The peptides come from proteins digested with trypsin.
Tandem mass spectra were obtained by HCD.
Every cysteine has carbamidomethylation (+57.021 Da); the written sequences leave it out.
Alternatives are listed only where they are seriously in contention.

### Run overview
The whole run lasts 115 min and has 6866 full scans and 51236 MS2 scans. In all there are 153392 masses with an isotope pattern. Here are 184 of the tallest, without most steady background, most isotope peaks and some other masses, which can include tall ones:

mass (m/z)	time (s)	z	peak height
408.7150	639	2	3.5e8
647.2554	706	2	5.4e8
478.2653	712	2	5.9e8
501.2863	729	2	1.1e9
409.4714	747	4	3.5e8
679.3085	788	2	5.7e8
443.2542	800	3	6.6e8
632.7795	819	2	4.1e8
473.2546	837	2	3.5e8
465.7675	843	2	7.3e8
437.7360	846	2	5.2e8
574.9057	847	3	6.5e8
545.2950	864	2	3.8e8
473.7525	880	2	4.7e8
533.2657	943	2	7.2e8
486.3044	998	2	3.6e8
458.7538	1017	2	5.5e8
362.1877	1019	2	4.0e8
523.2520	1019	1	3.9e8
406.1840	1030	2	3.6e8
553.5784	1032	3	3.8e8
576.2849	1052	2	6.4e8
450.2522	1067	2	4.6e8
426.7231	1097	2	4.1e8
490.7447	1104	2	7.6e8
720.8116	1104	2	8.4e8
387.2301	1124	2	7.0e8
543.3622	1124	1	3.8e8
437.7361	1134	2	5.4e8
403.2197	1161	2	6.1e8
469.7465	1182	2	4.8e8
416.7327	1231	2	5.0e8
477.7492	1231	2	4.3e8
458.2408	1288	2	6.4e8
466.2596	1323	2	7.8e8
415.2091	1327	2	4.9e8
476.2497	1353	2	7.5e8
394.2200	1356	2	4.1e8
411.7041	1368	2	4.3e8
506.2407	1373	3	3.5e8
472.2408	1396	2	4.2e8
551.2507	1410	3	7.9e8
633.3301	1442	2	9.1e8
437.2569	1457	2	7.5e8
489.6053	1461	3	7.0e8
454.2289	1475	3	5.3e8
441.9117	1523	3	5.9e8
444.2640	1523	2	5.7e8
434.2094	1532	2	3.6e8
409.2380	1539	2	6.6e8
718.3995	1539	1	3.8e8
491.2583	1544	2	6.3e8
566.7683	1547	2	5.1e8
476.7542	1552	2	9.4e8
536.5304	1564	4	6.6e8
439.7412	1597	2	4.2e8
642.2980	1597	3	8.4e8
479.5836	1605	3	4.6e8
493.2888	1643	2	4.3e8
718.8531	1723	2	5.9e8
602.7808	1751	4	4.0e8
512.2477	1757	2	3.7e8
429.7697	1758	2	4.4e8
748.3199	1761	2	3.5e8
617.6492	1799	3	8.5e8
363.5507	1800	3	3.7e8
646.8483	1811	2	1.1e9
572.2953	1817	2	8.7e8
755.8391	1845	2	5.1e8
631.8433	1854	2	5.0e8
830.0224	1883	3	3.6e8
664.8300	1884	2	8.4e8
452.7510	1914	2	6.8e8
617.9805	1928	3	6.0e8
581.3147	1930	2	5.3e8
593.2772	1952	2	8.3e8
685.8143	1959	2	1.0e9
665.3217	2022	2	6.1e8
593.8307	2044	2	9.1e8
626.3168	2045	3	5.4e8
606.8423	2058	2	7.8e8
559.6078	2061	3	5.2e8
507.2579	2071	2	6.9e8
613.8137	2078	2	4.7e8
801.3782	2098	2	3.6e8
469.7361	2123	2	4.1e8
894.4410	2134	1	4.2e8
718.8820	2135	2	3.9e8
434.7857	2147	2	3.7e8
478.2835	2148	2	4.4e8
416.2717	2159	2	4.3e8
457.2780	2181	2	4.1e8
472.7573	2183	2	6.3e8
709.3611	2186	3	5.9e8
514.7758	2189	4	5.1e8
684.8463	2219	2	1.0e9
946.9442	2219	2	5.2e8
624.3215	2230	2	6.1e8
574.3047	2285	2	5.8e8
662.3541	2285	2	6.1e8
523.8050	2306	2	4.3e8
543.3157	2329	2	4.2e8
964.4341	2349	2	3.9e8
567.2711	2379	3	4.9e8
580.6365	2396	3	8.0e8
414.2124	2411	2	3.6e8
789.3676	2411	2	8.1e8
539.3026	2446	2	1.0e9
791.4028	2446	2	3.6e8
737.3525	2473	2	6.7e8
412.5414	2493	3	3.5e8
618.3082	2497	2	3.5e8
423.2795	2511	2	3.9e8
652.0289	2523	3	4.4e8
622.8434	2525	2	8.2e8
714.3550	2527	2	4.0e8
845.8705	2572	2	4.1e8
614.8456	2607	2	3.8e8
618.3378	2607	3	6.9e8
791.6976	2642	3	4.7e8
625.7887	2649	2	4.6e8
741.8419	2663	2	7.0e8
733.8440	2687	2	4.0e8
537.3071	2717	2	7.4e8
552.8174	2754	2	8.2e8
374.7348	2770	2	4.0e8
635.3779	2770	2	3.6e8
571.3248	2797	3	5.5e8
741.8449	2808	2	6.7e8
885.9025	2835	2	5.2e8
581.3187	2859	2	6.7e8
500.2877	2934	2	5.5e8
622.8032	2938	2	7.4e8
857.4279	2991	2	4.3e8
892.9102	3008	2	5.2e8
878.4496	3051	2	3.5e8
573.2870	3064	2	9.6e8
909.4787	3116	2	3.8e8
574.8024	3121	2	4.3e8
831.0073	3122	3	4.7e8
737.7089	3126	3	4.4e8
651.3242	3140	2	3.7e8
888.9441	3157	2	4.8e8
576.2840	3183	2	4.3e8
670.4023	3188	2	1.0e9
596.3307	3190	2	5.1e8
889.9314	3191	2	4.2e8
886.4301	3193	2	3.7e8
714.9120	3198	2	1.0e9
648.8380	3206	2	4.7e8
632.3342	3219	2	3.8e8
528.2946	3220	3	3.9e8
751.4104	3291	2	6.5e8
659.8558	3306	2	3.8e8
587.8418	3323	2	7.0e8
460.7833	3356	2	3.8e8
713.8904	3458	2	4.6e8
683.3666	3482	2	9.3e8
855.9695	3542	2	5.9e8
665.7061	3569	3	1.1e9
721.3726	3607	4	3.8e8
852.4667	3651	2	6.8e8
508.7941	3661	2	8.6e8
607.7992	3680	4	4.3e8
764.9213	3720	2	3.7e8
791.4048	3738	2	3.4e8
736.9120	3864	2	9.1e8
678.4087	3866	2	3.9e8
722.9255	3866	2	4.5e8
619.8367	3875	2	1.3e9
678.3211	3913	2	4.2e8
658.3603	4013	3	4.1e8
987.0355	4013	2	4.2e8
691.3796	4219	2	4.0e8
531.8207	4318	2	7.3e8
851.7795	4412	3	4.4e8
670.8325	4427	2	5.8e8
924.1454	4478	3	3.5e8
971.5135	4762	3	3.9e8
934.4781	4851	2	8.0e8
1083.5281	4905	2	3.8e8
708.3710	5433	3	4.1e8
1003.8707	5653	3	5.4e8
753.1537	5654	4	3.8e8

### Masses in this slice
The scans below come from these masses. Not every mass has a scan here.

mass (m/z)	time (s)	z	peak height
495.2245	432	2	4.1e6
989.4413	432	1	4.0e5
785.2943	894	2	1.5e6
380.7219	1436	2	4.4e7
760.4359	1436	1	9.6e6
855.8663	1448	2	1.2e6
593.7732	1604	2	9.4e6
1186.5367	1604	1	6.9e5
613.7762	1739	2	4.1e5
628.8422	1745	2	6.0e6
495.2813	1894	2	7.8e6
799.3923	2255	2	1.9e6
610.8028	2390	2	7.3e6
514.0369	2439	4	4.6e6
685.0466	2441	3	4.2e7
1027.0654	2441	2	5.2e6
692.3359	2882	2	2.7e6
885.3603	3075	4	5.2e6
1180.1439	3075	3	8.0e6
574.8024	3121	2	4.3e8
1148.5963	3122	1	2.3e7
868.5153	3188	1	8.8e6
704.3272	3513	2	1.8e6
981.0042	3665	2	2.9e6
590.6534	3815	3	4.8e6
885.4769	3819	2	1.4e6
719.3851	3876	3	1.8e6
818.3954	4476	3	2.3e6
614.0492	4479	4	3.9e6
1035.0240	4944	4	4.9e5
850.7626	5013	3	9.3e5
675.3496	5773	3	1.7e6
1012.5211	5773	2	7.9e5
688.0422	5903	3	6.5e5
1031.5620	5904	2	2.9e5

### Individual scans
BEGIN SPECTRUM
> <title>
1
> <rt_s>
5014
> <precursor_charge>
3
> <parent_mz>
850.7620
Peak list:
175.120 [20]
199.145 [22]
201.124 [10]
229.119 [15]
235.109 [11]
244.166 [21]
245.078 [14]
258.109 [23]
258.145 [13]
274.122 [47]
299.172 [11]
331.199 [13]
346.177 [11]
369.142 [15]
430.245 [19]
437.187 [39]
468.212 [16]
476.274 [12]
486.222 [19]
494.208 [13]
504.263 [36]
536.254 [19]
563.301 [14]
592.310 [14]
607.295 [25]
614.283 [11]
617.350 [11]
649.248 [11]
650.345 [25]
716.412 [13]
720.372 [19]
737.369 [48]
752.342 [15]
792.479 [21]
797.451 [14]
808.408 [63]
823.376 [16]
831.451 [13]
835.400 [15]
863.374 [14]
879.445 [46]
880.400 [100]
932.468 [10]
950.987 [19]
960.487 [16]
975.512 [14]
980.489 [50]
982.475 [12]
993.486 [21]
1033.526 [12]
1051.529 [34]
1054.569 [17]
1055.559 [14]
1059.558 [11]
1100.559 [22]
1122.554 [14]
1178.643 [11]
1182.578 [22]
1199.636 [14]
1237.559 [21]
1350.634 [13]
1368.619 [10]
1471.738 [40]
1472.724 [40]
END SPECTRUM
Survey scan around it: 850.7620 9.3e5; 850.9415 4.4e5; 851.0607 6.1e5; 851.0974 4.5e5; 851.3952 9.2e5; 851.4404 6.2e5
Candidates, best first: {"VVLSGNNITSDVIDEIGACFNSPK selected as M+1": "firm, 99%"}
Marked peaks: y2 = 244.166 | y3 = 331.199 | y5 = 592.310 | y6 = 752.342 | y7 = 823.376 | y8 = 880.400 | y9 = 993.486 | y11 = 1237.559 | y12 = 1350.634 | b2 = 199.145 | b8 = 797.451 | b11 = 1100.559 | b12 = 1199.636 | y8-NH3 = 863.374 | int(LSG) = 258.145

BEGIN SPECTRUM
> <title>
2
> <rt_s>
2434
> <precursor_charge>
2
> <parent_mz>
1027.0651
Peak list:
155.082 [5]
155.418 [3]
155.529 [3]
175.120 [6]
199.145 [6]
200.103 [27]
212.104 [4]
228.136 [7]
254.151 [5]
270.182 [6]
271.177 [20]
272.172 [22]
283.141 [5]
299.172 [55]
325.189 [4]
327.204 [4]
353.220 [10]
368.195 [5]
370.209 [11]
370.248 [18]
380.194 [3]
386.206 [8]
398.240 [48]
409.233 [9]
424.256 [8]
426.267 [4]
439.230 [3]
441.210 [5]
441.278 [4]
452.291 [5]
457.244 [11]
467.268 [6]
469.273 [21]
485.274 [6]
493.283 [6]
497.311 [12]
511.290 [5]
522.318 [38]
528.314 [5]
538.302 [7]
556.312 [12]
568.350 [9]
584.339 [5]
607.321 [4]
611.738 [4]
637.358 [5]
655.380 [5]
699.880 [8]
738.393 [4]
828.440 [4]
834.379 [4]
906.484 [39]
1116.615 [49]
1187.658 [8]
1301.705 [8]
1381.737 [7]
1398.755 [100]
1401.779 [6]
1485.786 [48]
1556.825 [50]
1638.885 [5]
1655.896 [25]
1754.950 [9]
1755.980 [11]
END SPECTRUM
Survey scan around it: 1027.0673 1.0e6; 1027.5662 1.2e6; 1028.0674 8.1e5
Candidates, best first: {"GAAVVVASPNAPIPATDLHPR": "firm, 99%"}
Marked peaks: y1 = 175.120 | y2 = 272.172 | y3 = 409.233 | y4 = 522.318 | y6 = 738.393 | y8 = 906.484 | y10 = 1116.615 | y11 = 1187.658 | y12 = 1301.705 | y13 = 1398.755 | y13++ = 699.880 | y14 = 1485.786 | y15 = 1556.825 | y16 = 1655.896 | y17 = 1754.950 | b3 = 200.103 | b4 = 299.172 | b5 = 398.240 | b6 = 497.311 | b7 = 568.350 | b8 = 655.380 | y13-NH3 = 1381.737 | y16-NH3 = 1638.885 | a4 = 271.177 | a5 = 370.248 | int(VV) = 199.145 | int(PN) = 212.104 | int(AVV) = 270.182 | int(PNA) = 283.141 | int(PNAP) = 380.194 | int(PNAPI) = 493.283

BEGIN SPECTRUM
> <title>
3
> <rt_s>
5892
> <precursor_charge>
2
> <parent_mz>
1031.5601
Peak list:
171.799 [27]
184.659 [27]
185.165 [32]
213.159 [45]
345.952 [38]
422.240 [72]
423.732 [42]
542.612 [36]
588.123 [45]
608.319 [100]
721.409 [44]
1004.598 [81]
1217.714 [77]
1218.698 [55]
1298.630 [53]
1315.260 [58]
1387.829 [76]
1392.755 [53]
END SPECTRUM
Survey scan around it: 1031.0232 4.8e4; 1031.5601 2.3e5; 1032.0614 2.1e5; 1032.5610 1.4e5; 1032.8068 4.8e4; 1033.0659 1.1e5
Candidates, best first: {"VLESDMGIGGVLGLLWFQK": "good, 90%"}
Marked peaks: y3 = 422.240 | y4 = 608.319 | y5 = 721.409 | y8 = 1004.598 | y11 = 1217.714 | y13 = 1387.829 | b2 = 213.159 | a2 = 185.165

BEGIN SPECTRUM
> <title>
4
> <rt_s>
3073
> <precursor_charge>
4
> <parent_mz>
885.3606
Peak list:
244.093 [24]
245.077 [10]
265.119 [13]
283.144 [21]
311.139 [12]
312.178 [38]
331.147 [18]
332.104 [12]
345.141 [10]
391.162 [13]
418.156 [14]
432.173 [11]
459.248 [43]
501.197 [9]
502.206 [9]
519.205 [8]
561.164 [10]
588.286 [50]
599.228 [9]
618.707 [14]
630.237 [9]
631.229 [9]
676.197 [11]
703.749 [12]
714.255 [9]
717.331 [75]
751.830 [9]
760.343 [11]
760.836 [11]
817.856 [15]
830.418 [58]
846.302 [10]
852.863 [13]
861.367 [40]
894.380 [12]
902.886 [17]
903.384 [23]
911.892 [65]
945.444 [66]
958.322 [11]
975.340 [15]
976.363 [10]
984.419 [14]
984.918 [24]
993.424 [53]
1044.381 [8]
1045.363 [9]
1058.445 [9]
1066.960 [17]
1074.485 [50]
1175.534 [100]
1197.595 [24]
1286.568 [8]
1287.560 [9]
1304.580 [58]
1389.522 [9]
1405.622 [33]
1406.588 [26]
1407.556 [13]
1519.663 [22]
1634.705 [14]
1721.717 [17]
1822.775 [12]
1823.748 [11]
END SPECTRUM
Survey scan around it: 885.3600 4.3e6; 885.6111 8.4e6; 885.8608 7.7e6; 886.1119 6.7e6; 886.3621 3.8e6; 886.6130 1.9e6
Candidates, best first: {"GLCGNNDDESTNEFYTSDNTETEDIEEFHR": "firm, 99%"}
Marked peaks: y2 = 312.178 | y3 = 459.248 | y4 = 588.286 | y5 = 717.331 | y6 = 830.418 | y7 = 945.444 | y8 = 1074.485 | y9 = 1175.534 | y10 = 1304.580 | y11 = 1405.622 | y12 = 1519.663 | y12++ = 760.343 | y13 = 1634.705 | y13++ = 817.856 | y14 = 1721.717 | y14++ = 861.367 | y15 = 1822.775 | y15++ = 911.892 | y16++ = 993.424 | y17++ = 1066.960 | b3 = 331.147 | b5 = 502.206 | b8 = 846.302 | b9 = 975.340 | y10-H2O = 1286.568 | y10-NH3 = 1287.560 | y12-NH3++ = 751.830 | y14-NH3++ = 852.863 | y15-H2O++ = 902.886 | y15-NH3++ = 903.384 | y16-H2O++ = 984.419 | y16-NH3++ = 984.918 | y17-NH3++ = 1058.445 | b6-NH3 = 599.228 | b7-NH3 = 714.255 | b9-NH3 = 958.322 | b10-H2O = 1044.381 | b10-NH3 = 1045.363 | int(NE) = 244.093 | int(DE) = 245.077 | int(YT) = 265.119 | int(FY-CO) = 283.144 | int(FY) = 311.139 | int(CGN) = 332.104 | int(TNE) = 345.141 | int(NEF) = 391.162 | int(TSDN) = 418.156 | int(ESTN) = 432.173

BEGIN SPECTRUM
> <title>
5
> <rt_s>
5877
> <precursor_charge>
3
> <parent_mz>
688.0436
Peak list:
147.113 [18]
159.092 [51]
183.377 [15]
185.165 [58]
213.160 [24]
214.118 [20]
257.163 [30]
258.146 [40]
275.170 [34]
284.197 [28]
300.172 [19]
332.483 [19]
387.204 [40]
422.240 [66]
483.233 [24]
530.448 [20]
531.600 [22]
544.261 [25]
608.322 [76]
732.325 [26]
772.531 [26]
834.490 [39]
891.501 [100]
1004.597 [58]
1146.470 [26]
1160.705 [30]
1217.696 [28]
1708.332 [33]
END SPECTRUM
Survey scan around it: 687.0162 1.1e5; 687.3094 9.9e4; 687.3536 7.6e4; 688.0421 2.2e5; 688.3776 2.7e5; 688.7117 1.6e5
Same neutral mass as scan 3, in a different charge state and at about the same time. The peaks in common include scan 3's b2, y3, y4, y8 and y11.
Candidates, best first: {"VLESDMGIGGVLGLLWFQK": "firm, 99%"}
Marked peaks: y1 = 147.113 | y2 = 275.170 | y3 = 422.240 | y4 = 608.322 | y6 = 834.490 | y7 = 891.501 | y8 = 1004.597 | y11 = 1217.696 | b2 = 213.160 | b5 = 544.261 | b7 = 732.325 | y2-H2O = 257.163 | y2-NH3 = 258.146 | a2 = 185.165 | int(GGV) = 214.118 | int(LGL) = 284.197 | int(LW) = 300.172 | immonium W = 159.092

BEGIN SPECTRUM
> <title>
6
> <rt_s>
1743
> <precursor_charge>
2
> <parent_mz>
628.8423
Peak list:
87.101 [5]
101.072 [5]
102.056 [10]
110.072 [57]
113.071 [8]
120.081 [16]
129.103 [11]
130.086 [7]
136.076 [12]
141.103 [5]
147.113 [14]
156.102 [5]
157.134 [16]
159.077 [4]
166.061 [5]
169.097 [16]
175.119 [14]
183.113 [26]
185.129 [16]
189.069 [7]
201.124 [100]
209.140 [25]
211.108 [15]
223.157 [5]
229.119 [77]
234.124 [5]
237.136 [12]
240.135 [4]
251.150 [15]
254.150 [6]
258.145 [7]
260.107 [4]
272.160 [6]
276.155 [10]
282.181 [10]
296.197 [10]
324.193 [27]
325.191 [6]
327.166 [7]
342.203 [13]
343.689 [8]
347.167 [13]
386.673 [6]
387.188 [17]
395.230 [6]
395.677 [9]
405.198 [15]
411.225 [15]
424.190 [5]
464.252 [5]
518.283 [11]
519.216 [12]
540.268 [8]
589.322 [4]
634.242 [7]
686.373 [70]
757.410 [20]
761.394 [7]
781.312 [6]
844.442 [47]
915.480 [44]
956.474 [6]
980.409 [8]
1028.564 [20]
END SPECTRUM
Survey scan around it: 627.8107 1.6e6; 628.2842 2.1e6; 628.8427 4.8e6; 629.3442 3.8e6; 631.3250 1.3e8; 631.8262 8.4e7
Candidates, best first: {"EVIASAPAIEEK": "firm, 99%"}
Marked peaks: y1 = 147.113 | y2 = 276.155 | y3 = 405.198 | y4 = 518.283 | y5 = 589.322 | y6 = 686.373 | y6++ = 343.689 | y7 = 757.410 | y8 = 844.442 | y9 = 915.480 | y10 = 1028.564 | b2 = 229.119 | b3 = 342.203 | y1-H2O = 129.103 | y1-NH3 = 130.086 | y2-H2O = 258.145 | y3-H2O = 387.188 | b2-H2O = 211.108 | b3-H2O = 324.193 | b4-H2O = 395.230 | a1 = 102.056 | a2 = 201.124 | int(AP-CO) = 141.103 | int(IA-CO) = 157.134 | int(AS) = 159.077 | int(AP) = 169.097 | int(IA) = 185.129 | int(APA) = 240.135 | int(IAS-H2O) = 254.150 | int(IAS) = 272.160 | int(PAI) = 282.181 | int(ASAP) = 327.166 | int(PAIE) = 411.225 | int(PAIEE) = 540.268

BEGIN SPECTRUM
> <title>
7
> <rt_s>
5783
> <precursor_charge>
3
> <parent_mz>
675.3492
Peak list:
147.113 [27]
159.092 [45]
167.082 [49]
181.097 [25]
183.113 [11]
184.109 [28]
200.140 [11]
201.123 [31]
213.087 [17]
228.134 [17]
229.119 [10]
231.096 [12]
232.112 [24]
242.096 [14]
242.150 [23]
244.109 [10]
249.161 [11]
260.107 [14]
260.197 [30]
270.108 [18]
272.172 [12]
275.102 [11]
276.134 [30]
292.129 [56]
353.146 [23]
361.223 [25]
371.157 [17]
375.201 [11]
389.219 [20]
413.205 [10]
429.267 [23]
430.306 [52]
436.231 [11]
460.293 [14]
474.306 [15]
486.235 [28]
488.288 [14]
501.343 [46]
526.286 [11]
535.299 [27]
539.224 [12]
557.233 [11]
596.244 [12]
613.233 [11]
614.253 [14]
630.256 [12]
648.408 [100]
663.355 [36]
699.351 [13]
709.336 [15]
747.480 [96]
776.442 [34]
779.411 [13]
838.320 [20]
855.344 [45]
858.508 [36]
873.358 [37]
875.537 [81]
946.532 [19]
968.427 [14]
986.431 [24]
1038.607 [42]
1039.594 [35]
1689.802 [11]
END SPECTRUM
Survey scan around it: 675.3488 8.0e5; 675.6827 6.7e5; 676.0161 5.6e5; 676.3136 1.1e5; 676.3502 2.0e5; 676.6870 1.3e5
Candidates, best first: {"QMPDGTWGLYQVFAGLIK": "firm, 99%"}
Marked peaks: y1 = 147.113 | y2 = 260.197 | y4 = 430.306 | y5 = 501.343 | y6 = 648.408 | y7 = 747.480 | y8 = 875.537 | y9 = 1038.607 | b2 = 260.107 | b6 = 630.256 | b8 = 873.358 | y8-NH3 = 858.508 | b2-H2O = 242.096 | b6-NH3 = 613.233 | b8-H2O = 855.344 | b9-H2O = 968.427 | a2 = 232.112 | int(QV-CO) = 200.140 | int(PD) = 213.087 | int(QV) = 228.134 | int(AGL) = 242.150 | int(WG) = 244.109 | int(PDG) = 270.108 | int(FAG) = 276.134 | int(YQ) = 292.129 | int(PDGT) = 371.157 | int(QVF) = 375.201 | int(FAGL) = 389.219 | int(PDGTW) = 557.233 | immonium W = 159.092

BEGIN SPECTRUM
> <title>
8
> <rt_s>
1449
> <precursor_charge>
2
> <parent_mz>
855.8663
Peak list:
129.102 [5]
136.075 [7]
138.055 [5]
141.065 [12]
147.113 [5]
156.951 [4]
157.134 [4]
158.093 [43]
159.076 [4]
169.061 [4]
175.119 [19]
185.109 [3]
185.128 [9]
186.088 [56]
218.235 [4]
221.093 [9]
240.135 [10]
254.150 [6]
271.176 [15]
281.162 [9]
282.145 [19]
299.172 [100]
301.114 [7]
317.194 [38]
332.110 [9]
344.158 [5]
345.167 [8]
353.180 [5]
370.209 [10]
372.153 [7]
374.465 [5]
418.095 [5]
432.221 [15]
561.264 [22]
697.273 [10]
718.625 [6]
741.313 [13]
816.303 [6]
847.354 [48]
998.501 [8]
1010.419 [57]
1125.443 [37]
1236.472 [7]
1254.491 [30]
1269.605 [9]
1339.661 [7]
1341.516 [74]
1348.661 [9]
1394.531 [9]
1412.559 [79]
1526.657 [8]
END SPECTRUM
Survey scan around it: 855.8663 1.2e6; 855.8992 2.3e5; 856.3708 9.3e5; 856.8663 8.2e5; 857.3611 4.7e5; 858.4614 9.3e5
Candidates, best first: {"NALASEDYGNDEDAAR": "firm, 99%"}
Marked peaks: y1 = 175.119 | y3 = 317.194 | y4 = 432.221 | y5 = 561.264 | y8 = 847.354 | y9 = 1010.419 | y10 = 1125.443 | y11 = 1254.491 | y12 = 1341.516 | y13 = 1412.559 | b2 = 186.088 | b3 = 299.172 | b4 = 370.209 | b13 = 1394.531 | y11-H2O = 1236.472 | b2-NH3 = 169.061 | b3-H2O = 281.162 | b3-NH3 = 282.145 | b4-NH3 = 353.180 | a2 = 158.093 | a3 = 271.176 | int(AS-H2O) = 141.065 | int(AL-CO) = 157.134 | int(AS) = 159.076 | int(AL) = 185.128 | int(YG) = 221.093 | int(SED) = 332.110 | immonium Y = 136.075

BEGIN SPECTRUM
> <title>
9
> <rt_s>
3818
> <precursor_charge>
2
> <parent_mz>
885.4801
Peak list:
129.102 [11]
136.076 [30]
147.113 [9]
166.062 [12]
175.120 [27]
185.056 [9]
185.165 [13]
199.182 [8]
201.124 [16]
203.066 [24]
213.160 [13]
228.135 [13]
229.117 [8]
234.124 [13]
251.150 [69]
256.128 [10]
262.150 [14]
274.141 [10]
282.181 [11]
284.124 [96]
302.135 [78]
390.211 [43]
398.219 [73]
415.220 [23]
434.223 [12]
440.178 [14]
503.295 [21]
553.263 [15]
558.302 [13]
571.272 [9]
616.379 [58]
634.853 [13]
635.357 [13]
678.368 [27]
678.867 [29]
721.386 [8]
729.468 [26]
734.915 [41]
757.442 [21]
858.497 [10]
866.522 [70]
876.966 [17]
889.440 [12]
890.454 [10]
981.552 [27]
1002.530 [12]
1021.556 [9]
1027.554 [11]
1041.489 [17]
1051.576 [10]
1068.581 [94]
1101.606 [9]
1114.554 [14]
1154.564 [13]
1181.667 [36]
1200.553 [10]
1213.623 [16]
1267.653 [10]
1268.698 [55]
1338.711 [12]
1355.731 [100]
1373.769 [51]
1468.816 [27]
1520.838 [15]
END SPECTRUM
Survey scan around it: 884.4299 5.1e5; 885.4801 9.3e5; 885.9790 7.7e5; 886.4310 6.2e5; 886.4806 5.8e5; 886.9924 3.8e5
Candidates, best first: {"DSVISSISDHILIQSR": "firm, 99%"}
Marked peaks: y1 = 175.120 | y2 = 262.150 | y3 = 390.211 | y4 = 503.295 | y5 = 616.379 | y6 = 729.468 | y7 = 866.522 | y8 = 981.552 | y9 = 1068.581 | y10 = 1181.667 | y11 = 1268.698 | y11++ = 634.853 | y12 = 1355.731 | y12++ = 678.368 | y13 = 1468.816 | y13++ = 734.915 | b2 = 203.066 | b3 = 302.135 | b4 = 415.220 | b10 = 1041.489 | b11 = 1154.564 | b12 = 1267.653 | y12-NH3 = 1338.711 | b2-H2O = 185.056 | b3-H2O = 284.124 | b6-H2O = 571.272 | a3 = 274.141 | precursor-NH3++ = 876.966 | int(VI-CO) = 185.165 | int(IS) = 201.124 | int(VI) = 213.160 | int(HI) = 251.150 | y11++ M+1 = 635.357 | y12++ M+1 = 678.867

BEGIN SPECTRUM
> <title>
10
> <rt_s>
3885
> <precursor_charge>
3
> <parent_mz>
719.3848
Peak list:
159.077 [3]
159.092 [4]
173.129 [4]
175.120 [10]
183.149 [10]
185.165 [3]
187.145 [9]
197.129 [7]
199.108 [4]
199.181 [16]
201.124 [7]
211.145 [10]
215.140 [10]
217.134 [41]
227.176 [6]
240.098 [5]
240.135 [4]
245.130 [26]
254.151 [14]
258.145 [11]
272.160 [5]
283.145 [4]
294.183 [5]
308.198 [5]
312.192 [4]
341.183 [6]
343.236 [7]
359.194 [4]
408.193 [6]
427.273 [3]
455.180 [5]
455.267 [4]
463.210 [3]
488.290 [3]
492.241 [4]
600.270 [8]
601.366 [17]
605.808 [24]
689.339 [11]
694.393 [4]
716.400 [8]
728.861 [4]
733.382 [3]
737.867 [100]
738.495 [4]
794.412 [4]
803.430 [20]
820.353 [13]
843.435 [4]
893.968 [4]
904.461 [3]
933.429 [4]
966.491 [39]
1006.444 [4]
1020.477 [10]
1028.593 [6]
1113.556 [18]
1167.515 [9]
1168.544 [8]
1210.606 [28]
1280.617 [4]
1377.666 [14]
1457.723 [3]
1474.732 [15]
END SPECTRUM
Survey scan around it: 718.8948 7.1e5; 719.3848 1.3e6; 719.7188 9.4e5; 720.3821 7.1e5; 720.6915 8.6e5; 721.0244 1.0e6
Candidates, best first: {"LTGVTPLPPLFSIGYHQCR": "firm, 99%"}
Marked peaks: y1 = 175.120 | y3 = 463.210 | y4 = 600.270 | y6 = 820.353 | y7 = 933.429 | y8 = 1020.477 | y9 = 1167.515 | y10 = 1280.617 | y11 = 1377.666 | y11++ = 689.339 | y12 = 1474.732 | y12++ = 737.867 | y13++ = 794.412 | b2 = 215.140 | b3 = 272.160 | y12-NH3 = 1457.723 | y12-H2O++ = 728.861 | b2-H2O = 197.129 | b3-H2O = 254.151 | a2 = 187.145 | int(TGV-H2O) = 240.135 | int(TGV) = 258.145 | int(TPL-H2O) = 294.183 | int(PLP) = 308.198 | int(TPL) = 312.192 | int(TGVT) = 359.194 | int(PPLF) = 455.267

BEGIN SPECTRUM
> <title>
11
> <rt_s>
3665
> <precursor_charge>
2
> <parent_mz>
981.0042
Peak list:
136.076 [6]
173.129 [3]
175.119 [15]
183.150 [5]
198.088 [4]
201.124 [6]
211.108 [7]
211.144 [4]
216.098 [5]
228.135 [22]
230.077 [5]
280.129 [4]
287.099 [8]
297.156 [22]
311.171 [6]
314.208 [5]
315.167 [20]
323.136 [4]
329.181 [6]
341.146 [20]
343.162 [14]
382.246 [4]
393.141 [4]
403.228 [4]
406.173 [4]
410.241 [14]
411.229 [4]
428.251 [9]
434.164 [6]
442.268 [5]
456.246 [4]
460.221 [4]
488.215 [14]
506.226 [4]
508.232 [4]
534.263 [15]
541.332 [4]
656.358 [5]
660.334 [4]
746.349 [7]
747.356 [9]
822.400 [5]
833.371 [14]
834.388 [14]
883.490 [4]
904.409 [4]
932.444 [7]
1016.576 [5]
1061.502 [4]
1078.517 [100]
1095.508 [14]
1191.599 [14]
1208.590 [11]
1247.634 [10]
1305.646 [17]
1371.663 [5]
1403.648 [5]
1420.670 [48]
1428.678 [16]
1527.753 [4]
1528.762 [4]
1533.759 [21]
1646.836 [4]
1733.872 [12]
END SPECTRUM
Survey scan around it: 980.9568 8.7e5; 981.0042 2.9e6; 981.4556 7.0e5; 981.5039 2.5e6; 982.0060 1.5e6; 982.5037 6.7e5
Candidates, best first: {"VQSLLN(deam)NIPFSSQEIDR": "firm, 99%"}
Marked peaks: y1 = 175.119 | y3 = 403.228 | y5 = 660.334 | y6 = 747.356 | y7 = 834.388 | y9 = 1078.517 | y10 = 1191.599 | y11 = 1305.646 | y12 = 1420.670 | y13 = 1533.759 | y14 = 1646.836 | y15 = 1733.872 | b2 = 228.135 | b3 = 315.167 | b4 = 428.251 | b5 = 541.332 | b6 = 656.358 | b8 = 883.490 | y9-NH3 = 1061.502 | y12-NH3 = 1403.648 | b2-NH3 = 211.108 | b3-H2O = 297.156 | b4-H2O = 410.241 | b4-NH3 = 411.229 | int(SL-CO) = 173.129 | int(IP-CO) = 183.150 | int(QS-H2O) = 198.088 | int(SL) = 201.124 | int(IP) = 211.144 | int(QS) = 216.098 | int(N(deam)N) = 230.077 | int(QSL-H2O) = 311.171 | int(SLL) = 314.208 | int(QSL) = 329.181 | int(LN(deam)N) = 343.162 | int(QSLL) = 442.268 | int(LLN(deam)N) = 456.246

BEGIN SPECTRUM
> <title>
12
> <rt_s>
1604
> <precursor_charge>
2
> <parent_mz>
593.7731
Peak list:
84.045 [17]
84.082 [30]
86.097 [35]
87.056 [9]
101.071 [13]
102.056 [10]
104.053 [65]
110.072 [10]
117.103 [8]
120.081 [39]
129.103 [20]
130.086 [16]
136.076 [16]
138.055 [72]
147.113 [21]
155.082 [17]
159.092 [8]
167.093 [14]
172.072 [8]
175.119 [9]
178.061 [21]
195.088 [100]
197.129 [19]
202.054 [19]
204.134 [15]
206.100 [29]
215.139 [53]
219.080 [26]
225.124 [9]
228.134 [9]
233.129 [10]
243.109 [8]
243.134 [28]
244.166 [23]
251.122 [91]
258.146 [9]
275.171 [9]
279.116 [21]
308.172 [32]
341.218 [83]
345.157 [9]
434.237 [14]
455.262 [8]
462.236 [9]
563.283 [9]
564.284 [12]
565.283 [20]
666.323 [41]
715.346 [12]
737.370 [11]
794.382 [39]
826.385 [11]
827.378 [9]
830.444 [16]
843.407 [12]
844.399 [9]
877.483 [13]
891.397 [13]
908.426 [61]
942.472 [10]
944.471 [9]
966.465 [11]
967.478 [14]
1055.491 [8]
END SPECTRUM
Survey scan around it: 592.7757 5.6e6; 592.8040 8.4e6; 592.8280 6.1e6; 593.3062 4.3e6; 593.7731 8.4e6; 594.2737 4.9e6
Candidates, best first: {"MFNGATMATSR": "firm, 99%"}
Marked peaks: y1 = 175.119 | y4 = 434.237 | y5 = 565.283 | y6 = 666.323 | y7 = 737.370 | y8 = 794.382 | y9 = 908.426 | y10 = 1055.491 | b2 = 279.116 | y9-NH3 = 891.397 | a2 = 251.122 | int(NGA) = 243.109 | immonium N = 87.056 | immonium M = 104.053 | immonium F = 120.081
Looks chimeric with: ELVQEMNPPK, 2+, precursor 592.80. Ions: y1 = 147.113 | b2 = 243.134 | y2 = 244.166 | y3 = 341.218 | y4 = 455.262 | y6 = 715.346 | y7 = 843.407 | y8 = 942.472

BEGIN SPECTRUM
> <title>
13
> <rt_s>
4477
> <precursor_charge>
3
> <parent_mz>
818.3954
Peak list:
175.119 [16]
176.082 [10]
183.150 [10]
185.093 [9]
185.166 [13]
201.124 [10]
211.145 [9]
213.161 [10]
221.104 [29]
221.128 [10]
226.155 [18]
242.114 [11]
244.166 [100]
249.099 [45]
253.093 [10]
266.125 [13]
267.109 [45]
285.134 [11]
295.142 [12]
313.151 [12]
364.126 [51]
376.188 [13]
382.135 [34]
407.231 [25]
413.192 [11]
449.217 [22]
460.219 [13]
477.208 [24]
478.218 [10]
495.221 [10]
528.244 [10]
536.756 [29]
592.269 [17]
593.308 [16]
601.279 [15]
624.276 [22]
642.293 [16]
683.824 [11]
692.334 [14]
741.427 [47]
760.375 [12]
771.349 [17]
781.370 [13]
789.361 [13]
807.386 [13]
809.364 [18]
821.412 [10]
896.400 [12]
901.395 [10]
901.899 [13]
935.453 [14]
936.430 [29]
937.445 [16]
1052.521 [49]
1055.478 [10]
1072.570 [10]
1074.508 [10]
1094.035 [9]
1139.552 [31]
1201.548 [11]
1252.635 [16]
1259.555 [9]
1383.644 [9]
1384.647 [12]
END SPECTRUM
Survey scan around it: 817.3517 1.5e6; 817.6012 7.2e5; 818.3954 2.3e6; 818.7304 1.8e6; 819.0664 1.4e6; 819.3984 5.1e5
Candidates, best first: {"EHDLFFFHQLSPGSAFWYPK": "firm, 99%"}
Marked peaks: y2 = 244.166 | y3 = 407.231 | y4 = 593.308 | y9 = 1052.521 | y10 = 1139.552 | y11 = 1252.635 | y18++ = 1094.035 | b2 = 267.109 | b3 = 382.135 | b4 = 495.221 | b5 = 642.293 | b6 = 789.361 | b7 = 936.430 | b9 = 1201.548 | b9++ = 601.279 | y2-H2O = 226.155 | y8-H2O = 937.445 | b2-H2O = 249.099 | b3-H2O = 364.126 | b4-H2O = 477.208 | b5-H2O = 624.276 | b6-H2O = 771.349 | b8-H2O = 1055.478 | b8-H2O++ = 528.244 | b9-H2O++ = 592.269 | b11-H2O = 1383.644 | b11-NH3 = 1384.647 | b11-H2O++ = 692.334 | int(SP) = 185.093 | int(LS) = 201.124 | int(SPG) = 242.114 | int(HD) = 253.093 | int(HQ) = 266.125 | int(FH) = 285.134 | int(FF) = 295.142 | int(PGSA) = 313.151 | int(DLF) = 376.188 | int(FHQ) = 413.192 | int(PGSAF) = 460.219

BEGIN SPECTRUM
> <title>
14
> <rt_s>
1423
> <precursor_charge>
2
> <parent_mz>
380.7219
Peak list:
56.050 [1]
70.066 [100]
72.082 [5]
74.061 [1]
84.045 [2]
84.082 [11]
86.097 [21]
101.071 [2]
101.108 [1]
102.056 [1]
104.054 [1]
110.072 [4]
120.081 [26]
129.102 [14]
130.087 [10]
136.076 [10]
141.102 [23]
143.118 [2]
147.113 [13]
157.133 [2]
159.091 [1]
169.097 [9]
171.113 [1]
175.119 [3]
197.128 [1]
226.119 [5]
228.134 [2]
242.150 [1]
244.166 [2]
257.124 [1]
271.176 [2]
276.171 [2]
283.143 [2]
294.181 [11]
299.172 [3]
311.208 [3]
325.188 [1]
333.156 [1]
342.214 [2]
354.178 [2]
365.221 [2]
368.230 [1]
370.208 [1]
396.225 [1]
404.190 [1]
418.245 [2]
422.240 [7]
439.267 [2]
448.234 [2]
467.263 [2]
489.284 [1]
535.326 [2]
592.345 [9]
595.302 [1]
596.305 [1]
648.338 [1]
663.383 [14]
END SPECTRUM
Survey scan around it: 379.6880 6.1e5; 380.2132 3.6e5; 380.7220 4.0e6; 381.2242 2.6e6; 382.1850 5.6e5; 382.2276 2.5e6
Candidates, best first: {"PAGIGAFK": "firm, 99%"}
Marked peaks: y1 = 147.113 | y2 = 294.181 | y3 = 365.221 | y4 = 422.240 | y5 = 535.326 | y6 = 592.345 | y7 = 663.383 | b2 = 169.097 | b3 = 226.119 | b5 = 396.225 | b6 = 467.263 | y1-H2O = 129.102 | y1-NH3 = 130.087 | y2-H2O = 276.171 | a2 = 141.102 | a5 = 368.230 | a6 = 439.267 | int(GI-CO) = 143.118 | int(GI) = 171.113 | int(GIG) = 228.134 | int(AGI) = 242.150 | int(AGIG) = 299.172 | immonium P = 70.066 | immonium K-NH3 = 84.082 | immonium L/I = 86.097 | immonium K = 101.108 | immonium F = 120.081

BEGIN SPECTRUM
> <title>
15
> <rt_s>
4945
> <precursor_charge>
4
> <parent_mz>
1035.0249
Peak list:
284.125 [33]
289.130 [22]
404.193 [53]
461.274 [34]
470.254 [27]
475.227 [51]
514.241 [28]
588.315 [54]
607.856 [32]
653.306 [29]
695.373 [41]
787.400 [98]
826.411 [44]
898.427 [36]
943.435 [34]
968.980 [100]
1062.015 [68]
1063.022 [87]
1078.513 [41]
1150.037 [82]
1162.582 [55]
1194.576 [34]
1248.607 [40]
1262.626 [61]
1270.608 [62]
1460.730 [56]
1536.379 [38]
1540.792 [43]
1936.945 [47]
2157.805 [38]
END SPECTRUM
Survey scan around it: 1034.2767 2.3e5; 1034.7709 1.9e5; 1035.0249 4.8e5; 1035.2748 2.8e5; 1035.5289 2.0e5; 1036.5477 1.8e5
Candidates, best first: {"FQQAIAQPGEMVGALAAQSLGEPATQMTLNTFHYAGVSAK selected as M+3": "good, 90%"}
Marked peaks: y5 = 461.274 | y7 = 695.373 | y11 = 1194.576 | y13+++ = 470.254 | y18 = 1936.945 | y18++ = 968.980 | y20++ = 1062.015 | b3 = 404.193 | b4 = 475.227 | b5 = 588.315 | b7 = 787.400 | int(PGE) = 284.125

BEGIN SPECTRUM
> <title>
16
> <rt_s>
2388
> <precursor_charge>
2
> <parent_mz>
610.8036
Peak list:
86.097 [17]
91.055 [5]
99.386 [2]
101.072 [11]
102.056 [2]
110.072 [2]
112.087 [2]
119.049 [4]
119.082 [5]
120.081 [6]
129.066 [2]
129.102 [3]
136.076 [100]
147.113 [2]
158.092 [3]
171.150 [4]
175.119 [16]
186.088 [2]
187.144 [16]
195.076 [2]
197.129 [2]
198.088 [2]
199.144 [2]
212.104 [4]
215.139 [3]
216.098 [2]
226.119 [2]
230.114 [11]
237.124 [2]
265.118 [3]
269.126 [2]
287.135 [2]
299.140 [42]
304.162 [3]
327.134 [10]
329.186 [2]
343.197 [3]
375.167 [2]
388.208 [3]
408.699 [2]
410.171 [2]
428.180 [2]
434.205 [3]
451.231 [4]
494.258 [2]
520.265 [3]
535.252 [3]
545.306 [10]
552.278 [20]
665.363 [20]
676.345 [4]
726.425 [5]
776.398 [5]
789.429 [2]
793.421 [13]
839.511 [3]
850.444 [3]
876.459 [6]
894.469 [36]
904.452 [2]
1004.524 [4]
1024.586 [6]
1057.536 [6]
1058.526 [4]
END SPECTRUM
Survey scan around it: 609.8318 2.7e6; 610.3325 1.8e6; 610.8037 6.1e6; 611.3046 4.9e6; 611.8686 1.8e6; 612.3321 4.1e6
Candidates, best first: {"YYTQITFER": "firm, 99%"}
Marked peaks: y1 = 175.119 | y2 = 304.162 | y3 = 451.231 | y4 = 552.278 | y5 = 665.363 | y6 = 793.421 | y7 = 894.469 | y8 = 1057.536 | b2 = 327.134 | b3 = 428.180 | y1-NH3 = 158.092 | y2-NH3 = 287.135 | y3-NH3 = 434.205 | y4-NH3 = 535.252 | y6-NH3 = 776.398 | y6-H2O++ = 388.208 | y7-H2O = 876.459 | y8-H2O++ = 520.265 | b3-H2O = 410.171 | a2 = 299.140 | int(IT-CO) = 187.144 | int(IT-H2O) = 197.129 | int(TQ-H2O) = 212.104 | int(IT) = 215.139 | int(TQ) = 230.114 | int(YT-CO) = 237.124 | int(YT) = 265.118 | int(TQI) = 343.197 | immonium L/I = 86.097 | immonium Q = 101.072 | immonium E = 102.056 | immonium R-NH3 = 112.087 | immonium F = 120.081 | immonium Y = 136.076

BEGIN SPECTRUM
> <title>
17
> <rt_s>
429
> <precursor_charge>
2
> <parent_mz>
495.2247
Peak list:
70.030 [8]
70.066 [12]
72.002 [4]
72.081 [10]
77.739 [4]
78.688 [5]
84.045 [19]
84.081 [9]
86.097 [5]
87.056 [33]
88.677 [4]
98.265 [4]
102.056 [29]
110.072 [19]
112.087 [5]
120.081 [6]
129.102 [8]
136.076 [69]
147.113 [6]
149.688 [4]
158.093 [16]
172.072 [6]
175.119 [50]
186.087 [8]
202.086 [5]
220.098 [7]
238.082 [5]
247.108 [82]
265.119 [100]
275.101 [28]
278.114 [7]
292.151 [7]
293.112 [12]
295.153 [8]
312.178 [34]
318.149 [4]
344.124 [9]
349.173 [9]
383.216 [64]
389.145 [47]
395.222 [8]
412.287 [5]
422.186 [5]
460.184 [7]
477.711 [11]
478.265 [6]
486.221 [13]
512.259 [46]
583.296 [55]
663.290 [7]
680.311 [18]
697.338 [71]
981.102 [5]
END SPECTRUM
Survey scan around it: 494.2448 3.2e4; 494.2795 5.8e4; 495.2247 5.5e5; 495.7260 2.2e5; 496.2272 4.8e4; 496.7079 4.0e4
Candidates, best first: {"EYNAEAHR": "firm, 99%"}
Marked peaks: y1 = 175.119 | y2 = 312.178 | y3 = 383.216 | y4 = 512.259 | y5 = 583.296 | y5++ = 292.151 | y6 = 697.338 | y6++ = 349.173 | b2 = 293.112 | y1-NH3 = 158.093 | y2-NH3 = 295.153 | y6-NH3 = 680.311 | b2-H2O = 275.101 | b3-H2O = 389.145 | b4-H2O = 460.184 | a1 = 102.056 | a2 = 265.119 | precursor-H2O++ = 486.221 | int(NA) = 186.087 | int(YN) = 278.114 | immonium E-H2O = 84.045 | immonium N = 87.056 | immonium H = 110.072 | immonium R-NH3 = 112.087 | immonium Y = 136.076

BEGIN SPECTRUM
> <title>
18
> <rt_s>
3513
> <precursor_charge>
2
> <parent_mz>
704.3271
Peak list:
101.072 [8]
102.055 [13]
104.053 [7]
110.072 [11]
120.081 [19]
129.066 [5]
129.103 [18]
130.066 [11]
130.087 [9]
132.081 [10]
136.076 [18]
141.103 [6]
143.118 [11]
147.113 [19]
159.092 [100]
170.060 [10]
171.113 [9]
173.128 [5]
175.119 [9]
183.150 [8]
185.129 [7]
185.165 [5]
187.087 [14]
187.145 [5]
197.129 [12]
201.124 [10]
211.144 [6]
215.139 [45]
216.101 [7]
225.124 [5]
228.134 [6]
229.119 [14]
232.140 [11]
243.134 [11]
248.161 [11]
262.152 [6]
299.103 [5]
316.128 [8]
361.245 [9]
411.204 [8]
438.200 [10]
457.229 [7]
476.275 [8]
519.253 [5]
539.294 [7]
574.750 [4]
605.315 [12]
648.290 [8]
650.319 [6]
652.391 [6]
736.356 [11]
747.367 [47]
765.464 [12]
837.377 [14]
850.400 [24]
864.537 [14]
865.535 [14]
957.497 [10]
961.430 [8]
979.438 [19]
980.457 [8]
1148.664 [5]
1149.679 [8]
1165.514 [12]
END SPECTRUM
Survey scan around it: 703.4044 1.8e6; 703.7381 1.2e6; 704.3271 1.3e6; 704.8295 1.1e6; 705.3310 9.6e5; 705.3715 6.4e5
Candidates, best first: {"ELWENMEDLTK": "firm, 99%"}
Marked peaks: y1 = 147.113 | y2 = 248.161 | y3 = 361.245 | y4 = 476.275 | y5 = 605.315 | y6 = 736.356 | y7 = 850.400 | y8 = 979.438 | y9 = 1165.514 | b2 = 243.134 | y1-H2O = 129.103 | y1-NH3 = 130.087 | y8-H2O = 961.430 | y9-NH3++ = 574.750 | b2-H2O = 225.124 | b3-H2O = 411.204 | a1 = 102.055 | a2 = 215.139 | int(DL-CO) = 201.124 | int(DL) = 229.119 | int(WE) = 316.128 | immonium M = 104.053 | immonium W = 159.092
Looks chimeric with: LGRPDILVVAGGVIPPQDYK, 3+, precursor 703.07. Ions: b2 = 171.113 | b5 = 539.294 | y5 = 650.319 | y6 = 747.367 | b7 = 765.464 | b8 = 864.537

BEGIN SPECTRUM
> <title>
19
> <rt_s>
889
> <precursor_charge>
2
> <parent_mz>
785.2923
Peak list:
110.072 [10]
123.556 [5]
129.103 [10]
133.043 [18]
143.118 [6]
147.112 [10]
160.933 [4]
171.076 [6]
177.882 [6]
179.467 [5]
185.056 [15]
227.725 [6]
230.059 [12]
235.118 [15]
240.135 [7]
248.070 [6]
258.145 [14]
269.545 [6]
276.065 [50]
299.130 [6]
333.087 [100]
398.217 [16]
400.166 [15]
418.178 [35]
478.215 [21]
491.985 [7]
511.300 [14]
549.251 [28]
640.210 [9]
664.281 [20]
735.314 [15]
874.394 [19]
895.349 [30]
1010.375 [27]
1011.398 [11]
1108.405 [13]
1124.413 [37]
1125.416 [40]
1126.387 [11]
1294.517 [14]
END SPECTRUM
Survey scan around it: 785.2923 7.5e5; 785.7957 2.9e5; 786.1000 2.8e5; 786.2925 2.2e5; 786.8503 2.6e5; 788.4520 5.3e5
Candidates, best first: {"CDGINDCADASDEK": "firm, 99%"}
Marked peaks: y1 = 147.112 | y4 = 478.215 | y5 = 549.251 | y6 = 664.281 | y7 = 735.314 | y8 = 895.349 | y9 = 1010.375 | y10 = 1124.413 | y12 = 1294.517 | b2 = 276.065 | b3 = 333.087 | y1-H2O = 129.103 | y2-H2O = 258.145 | a1 = 133.043 | a2 = 248.070 | y10 M+1 = 1125.416

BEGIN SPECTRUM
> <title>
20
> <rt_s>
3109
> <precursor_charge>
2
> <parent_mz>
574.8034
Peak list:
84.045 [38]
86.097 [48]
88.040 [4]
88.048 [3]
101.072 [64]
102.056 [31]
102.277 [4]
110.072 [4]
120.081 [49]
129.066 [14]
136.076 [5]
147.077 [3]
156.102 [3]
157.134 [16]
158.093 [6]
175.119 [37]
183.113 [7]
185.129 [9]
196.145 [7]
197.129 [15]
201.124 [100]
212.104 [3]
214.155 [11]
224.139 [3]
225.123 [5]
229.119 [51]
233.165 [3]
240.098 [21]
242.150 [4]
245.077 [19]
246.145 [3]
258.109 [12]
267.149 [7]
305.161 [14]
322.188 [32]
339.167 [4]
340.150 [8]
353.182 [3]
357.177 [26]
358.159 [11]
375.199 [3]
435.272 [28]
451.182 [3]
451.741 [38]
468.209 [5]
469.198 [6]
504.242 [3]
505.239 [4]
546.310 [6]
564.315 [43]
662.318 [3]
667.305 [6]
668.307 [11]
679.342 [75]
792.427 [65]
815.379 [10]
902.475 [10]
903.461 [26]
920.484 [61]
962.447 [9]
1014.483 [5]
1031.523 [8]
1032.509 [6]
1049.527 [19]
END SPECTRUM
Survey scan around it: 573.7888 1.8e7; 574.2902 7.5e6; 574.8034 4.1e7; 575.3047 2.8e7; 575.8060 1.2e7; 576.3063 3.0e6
Candidates, best first: {"VEQLDEIFR": "firm, 99%"}
Marked peaks: y1 = 175.119 | y2 = 322.188 | y3 = 435.272 | y4 = 564.315 | y5 = 679.342 | y6 = 792.427 | y7 = 920.484 | y8 = 1049.527 | b2 = 229.119 | b3 = 357.177 | y1-NH3 = 158.093 | y2-NH3 = 305.161 | y4-H2O = 546.310 | y5-NH3 = 662.318 | y7-H2O = 902.475 | y7-NH3 = 903.461 | y7-H2O++ = 451.741 | y8-H2O = 1031.523 | y8-NH3 = 1032.509 | b3-H2O = 339.167 | b3-NH3 = 340.150 | a2 = 201.124 | int(QL-CO) = 214.155 | int(EQ-H2O) = 240.098 | int(QL) = 242.150 | int(DE) = 245.077 | int(EQ) = 258.109 | int(LDE) = 358.159 | immonium E-H2O = 84.045 | immonium L/I = 86.097 | immonium D = 88.040 | immonium Q = 101.072 | immonium E = 102.056 | immonium F = 120.081

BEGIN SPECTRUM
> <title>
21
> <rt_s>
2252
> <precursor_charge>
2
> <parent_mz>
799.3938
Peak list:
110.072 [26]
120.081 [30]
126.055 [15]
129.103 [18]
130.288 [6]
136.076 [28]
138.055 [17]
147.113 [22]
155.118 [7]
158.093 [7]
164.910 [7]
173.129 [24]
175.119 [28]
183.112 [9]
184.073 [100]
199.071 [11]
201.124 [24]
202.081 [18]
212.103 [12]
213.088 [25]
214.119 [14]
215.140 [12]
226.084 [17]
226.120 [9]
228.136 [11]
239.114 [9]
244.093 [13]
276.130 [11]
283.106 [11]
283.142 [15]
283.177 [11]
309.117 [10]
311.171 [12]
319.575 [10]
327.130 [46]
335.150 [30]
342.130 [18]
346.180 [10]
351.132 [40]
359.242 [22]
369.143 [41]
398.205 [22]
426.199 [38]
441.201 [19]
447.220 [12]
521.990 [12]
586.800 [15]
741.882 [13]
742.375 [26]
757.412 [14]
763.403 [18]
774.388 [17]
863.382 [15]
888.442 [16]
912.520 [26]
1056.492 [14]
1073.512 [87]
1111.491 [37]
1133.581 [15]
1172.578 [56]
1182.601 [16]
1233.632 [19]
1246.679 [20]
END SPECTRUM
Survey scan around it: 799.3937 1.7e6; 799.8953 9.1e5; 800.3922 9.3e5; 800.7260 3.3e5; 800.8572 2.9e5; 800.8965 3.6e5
Candidates, best first: {"DPNVVGQNHYDIAR": "firm, 99%"}
Marked peaks: y1 = 175.119 | y3 = 359.242 | y6 = 774.388 | y7 = 888.442 | y9 = 1073.512 | y10 = 1172.578 | y10++ = 586.800 | y13++ = 741.882 | b2 = 213.088 | b3 = 327.130 | b4 = 426.199 | y1-NH3 = 158.093 | y9-NH3 = 1056.492 | b3-H2O = 309.117 | a4 = 398.205 | int(PNV) = 311.171 | immonium H = 110.072 | immonium Y = 136.076

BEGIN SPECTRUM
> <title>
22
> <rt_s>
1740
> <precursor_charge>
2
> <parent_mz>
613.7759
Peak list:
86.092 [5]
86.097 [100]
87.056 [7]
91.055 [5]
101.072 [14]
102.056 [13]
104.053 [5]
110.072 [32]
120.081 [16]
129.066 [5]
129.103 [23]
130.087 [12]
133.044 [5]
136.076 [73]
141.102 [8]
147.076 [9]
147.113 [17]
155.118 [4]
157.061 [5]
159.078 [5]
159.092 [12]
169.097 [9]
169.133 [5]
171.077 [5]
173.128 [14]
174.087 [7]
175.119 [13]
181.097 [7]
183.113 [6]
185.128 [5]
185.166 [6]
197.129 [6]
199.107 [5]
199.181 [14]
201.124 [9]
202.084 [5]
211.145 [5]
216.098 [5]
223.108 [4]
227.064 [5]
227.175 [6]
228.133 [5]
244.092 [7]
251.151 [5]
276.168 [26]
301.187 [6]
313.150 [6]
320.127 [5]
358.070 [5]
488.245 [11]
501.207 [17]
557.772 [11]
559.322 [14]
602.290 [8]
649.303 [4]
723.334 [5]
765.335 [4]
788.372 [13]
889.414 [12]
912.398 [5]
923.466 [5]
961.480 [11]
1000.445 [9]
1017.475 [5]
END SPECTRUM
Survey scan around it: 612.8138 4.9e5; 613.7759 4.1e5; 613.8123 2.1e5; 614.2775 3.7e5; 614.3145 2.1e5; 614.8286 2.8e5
Candidates, best first: {"SSYTWNPDTR": "firm, 99%"}
Marked peaks: y1 = 175.119 | y2 = 276.168 | y4 = 488.245 | y5 = 602.290 | y6 = 788.372 | y7 = 889.414 | b2-H2O = 157.061 | b3-H2O = 320.127 | a2 = 147.076 | immonium N = 87.056 | immonium Y = 136.076 | immonium W = 159.092

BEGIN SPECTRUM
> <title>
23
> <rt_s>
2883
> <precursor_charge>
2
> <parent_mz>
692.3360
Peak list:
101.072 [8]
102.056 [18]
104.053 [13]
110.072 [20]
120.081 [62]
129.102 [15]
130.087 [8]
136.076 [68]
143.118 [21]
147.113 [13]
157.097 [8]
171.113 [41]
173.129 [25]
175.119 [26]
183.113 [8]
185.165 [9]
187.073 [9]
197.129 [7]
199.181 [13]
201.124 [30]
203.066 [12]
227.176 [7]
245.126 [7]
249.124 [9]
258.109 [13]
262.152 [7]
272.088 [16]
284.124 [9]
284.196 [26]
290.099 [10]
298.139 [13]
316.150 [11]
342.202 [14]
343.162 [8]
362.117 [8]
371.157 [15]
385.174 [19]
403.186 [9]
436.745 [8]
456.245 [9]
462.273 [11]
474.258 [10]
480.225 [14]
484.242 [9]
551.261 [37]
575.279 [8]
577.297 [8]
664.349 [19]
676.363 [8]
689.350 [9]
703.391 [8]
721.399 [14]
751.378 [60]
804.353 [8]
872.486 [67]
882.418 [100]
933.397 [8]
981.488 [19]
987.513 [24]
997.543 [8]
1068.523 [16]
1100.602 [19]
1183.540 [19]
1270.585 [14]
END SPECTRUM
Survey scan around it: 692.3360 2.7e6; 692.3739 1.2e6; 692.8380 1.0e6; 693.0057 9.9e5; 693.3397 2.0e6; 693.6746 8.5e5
Candidates, best first: {"LSDSVMSIASMSR": "firm, 99%"}
Marked peaks: y1 = 175.119 | y2 = 262.152 | y4 = 480.225 | y5 = 551.261 | y6 = 664.349 | y7 = 751.378 | y8 = 882.418 | y9 = 981.488 | y10 = 1068.523 | y11 = 1183.540 | y12 = 1270.585 | b2 = 201.124 | b3 = 316.150 | b4 = 403.186 | y2-NH3 = 245.126 | b2-H2O = 183.113 | b3-H2O = 298.139 | b4-H2O = 385.174 | b5-H2O = 484.242 | a2 = 173.129 | int(SD) = 203.066 | int(SDS-H2O) = 272.088 | int(SDS) = 290.099 | immonium M = 104.053
Looks chimeric with: LGNHLVSLYFENDGNQEK, 3+, precursor 693.01. Ions: y1 = 147.113 | b2 = 171.113 | y5 = 575.279 | b7 = 721.399 | y7 = 804.353 | y8 = 933.397 | b9 = 997.543

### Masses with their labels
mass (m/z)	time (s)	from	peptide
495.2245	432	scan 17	EYNAEAHR
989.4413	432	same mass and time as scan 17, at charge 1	EYNAEAHR
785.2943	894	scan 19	CDGINDCADASDEK
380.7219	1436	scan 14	PAGIGAFK
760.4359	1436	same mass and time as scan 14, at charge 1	PAGIGAFK
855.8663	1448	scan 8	NALASEDYGNDEDAAR
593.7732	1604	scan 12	MFNGATMATSR
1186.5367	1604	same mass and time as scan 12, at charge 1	MFNGATMATSR
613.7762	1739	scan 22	SSYTWNPDTR
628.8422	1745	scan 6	EVIASAPAIEEK
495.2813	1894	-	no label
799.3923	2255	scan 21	DPNVVGQNHYDIAR
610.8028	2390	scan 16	YYTQITFER
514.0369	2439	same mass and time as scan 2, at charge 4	GAAVVVASPNAPIPATDLHPR
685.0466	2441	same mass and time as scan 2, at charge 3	GAAVVVASPNAPIPATDLHPR
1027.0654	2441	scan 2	GAAVVVASPNAPIPATDLHPR
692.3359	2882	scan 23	LSDSVMSIASMSR
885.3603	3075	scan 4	GLCGNNDDESTNEFYTSDNTETEDIEEFHR
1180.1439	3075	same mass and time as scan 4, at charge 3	GLCGNNDDESTNEFYTSDNTETEDIEEFHR
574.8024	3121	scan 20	VEQLDEIFR
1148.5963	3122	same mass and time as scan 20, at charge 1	VEQLDEIFR
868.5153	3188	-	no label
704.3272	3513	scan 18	ELWENMEDLTK
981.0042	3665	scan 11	VQSLLN(deam)NIPFSSQEIDR
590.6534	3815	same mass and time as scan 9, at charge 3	DSVISSISDHILIQSR
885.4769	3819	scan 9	DSVISSISDHILIQSR
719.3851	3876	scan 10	LTGVTPLPPLFSIGYHQCR
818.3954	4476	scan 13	EHDLFFFHQLSPGSAFWYPK
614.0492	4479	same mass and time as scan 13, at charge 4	EHDLFFFHQLSPGSAFWYPK
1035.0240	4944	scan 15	FQQAIAQPGEMVGALAAQSLGEPATQMTLNTFHYAGVSAK selected as M+3
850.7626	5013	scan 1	VVLSGNNITSDVIDEIGACFNSPK selected as M+1
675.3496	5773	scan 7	QMPDGTWGLYQVFAGLIK
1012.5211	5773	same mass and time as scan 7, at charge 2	QMPDGTWGLYQVFAGLIK
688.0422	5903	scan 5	VLESDMGIGGVLGLLWFQK
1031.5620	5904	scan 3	VLESDMGIGGVLGLLWFQK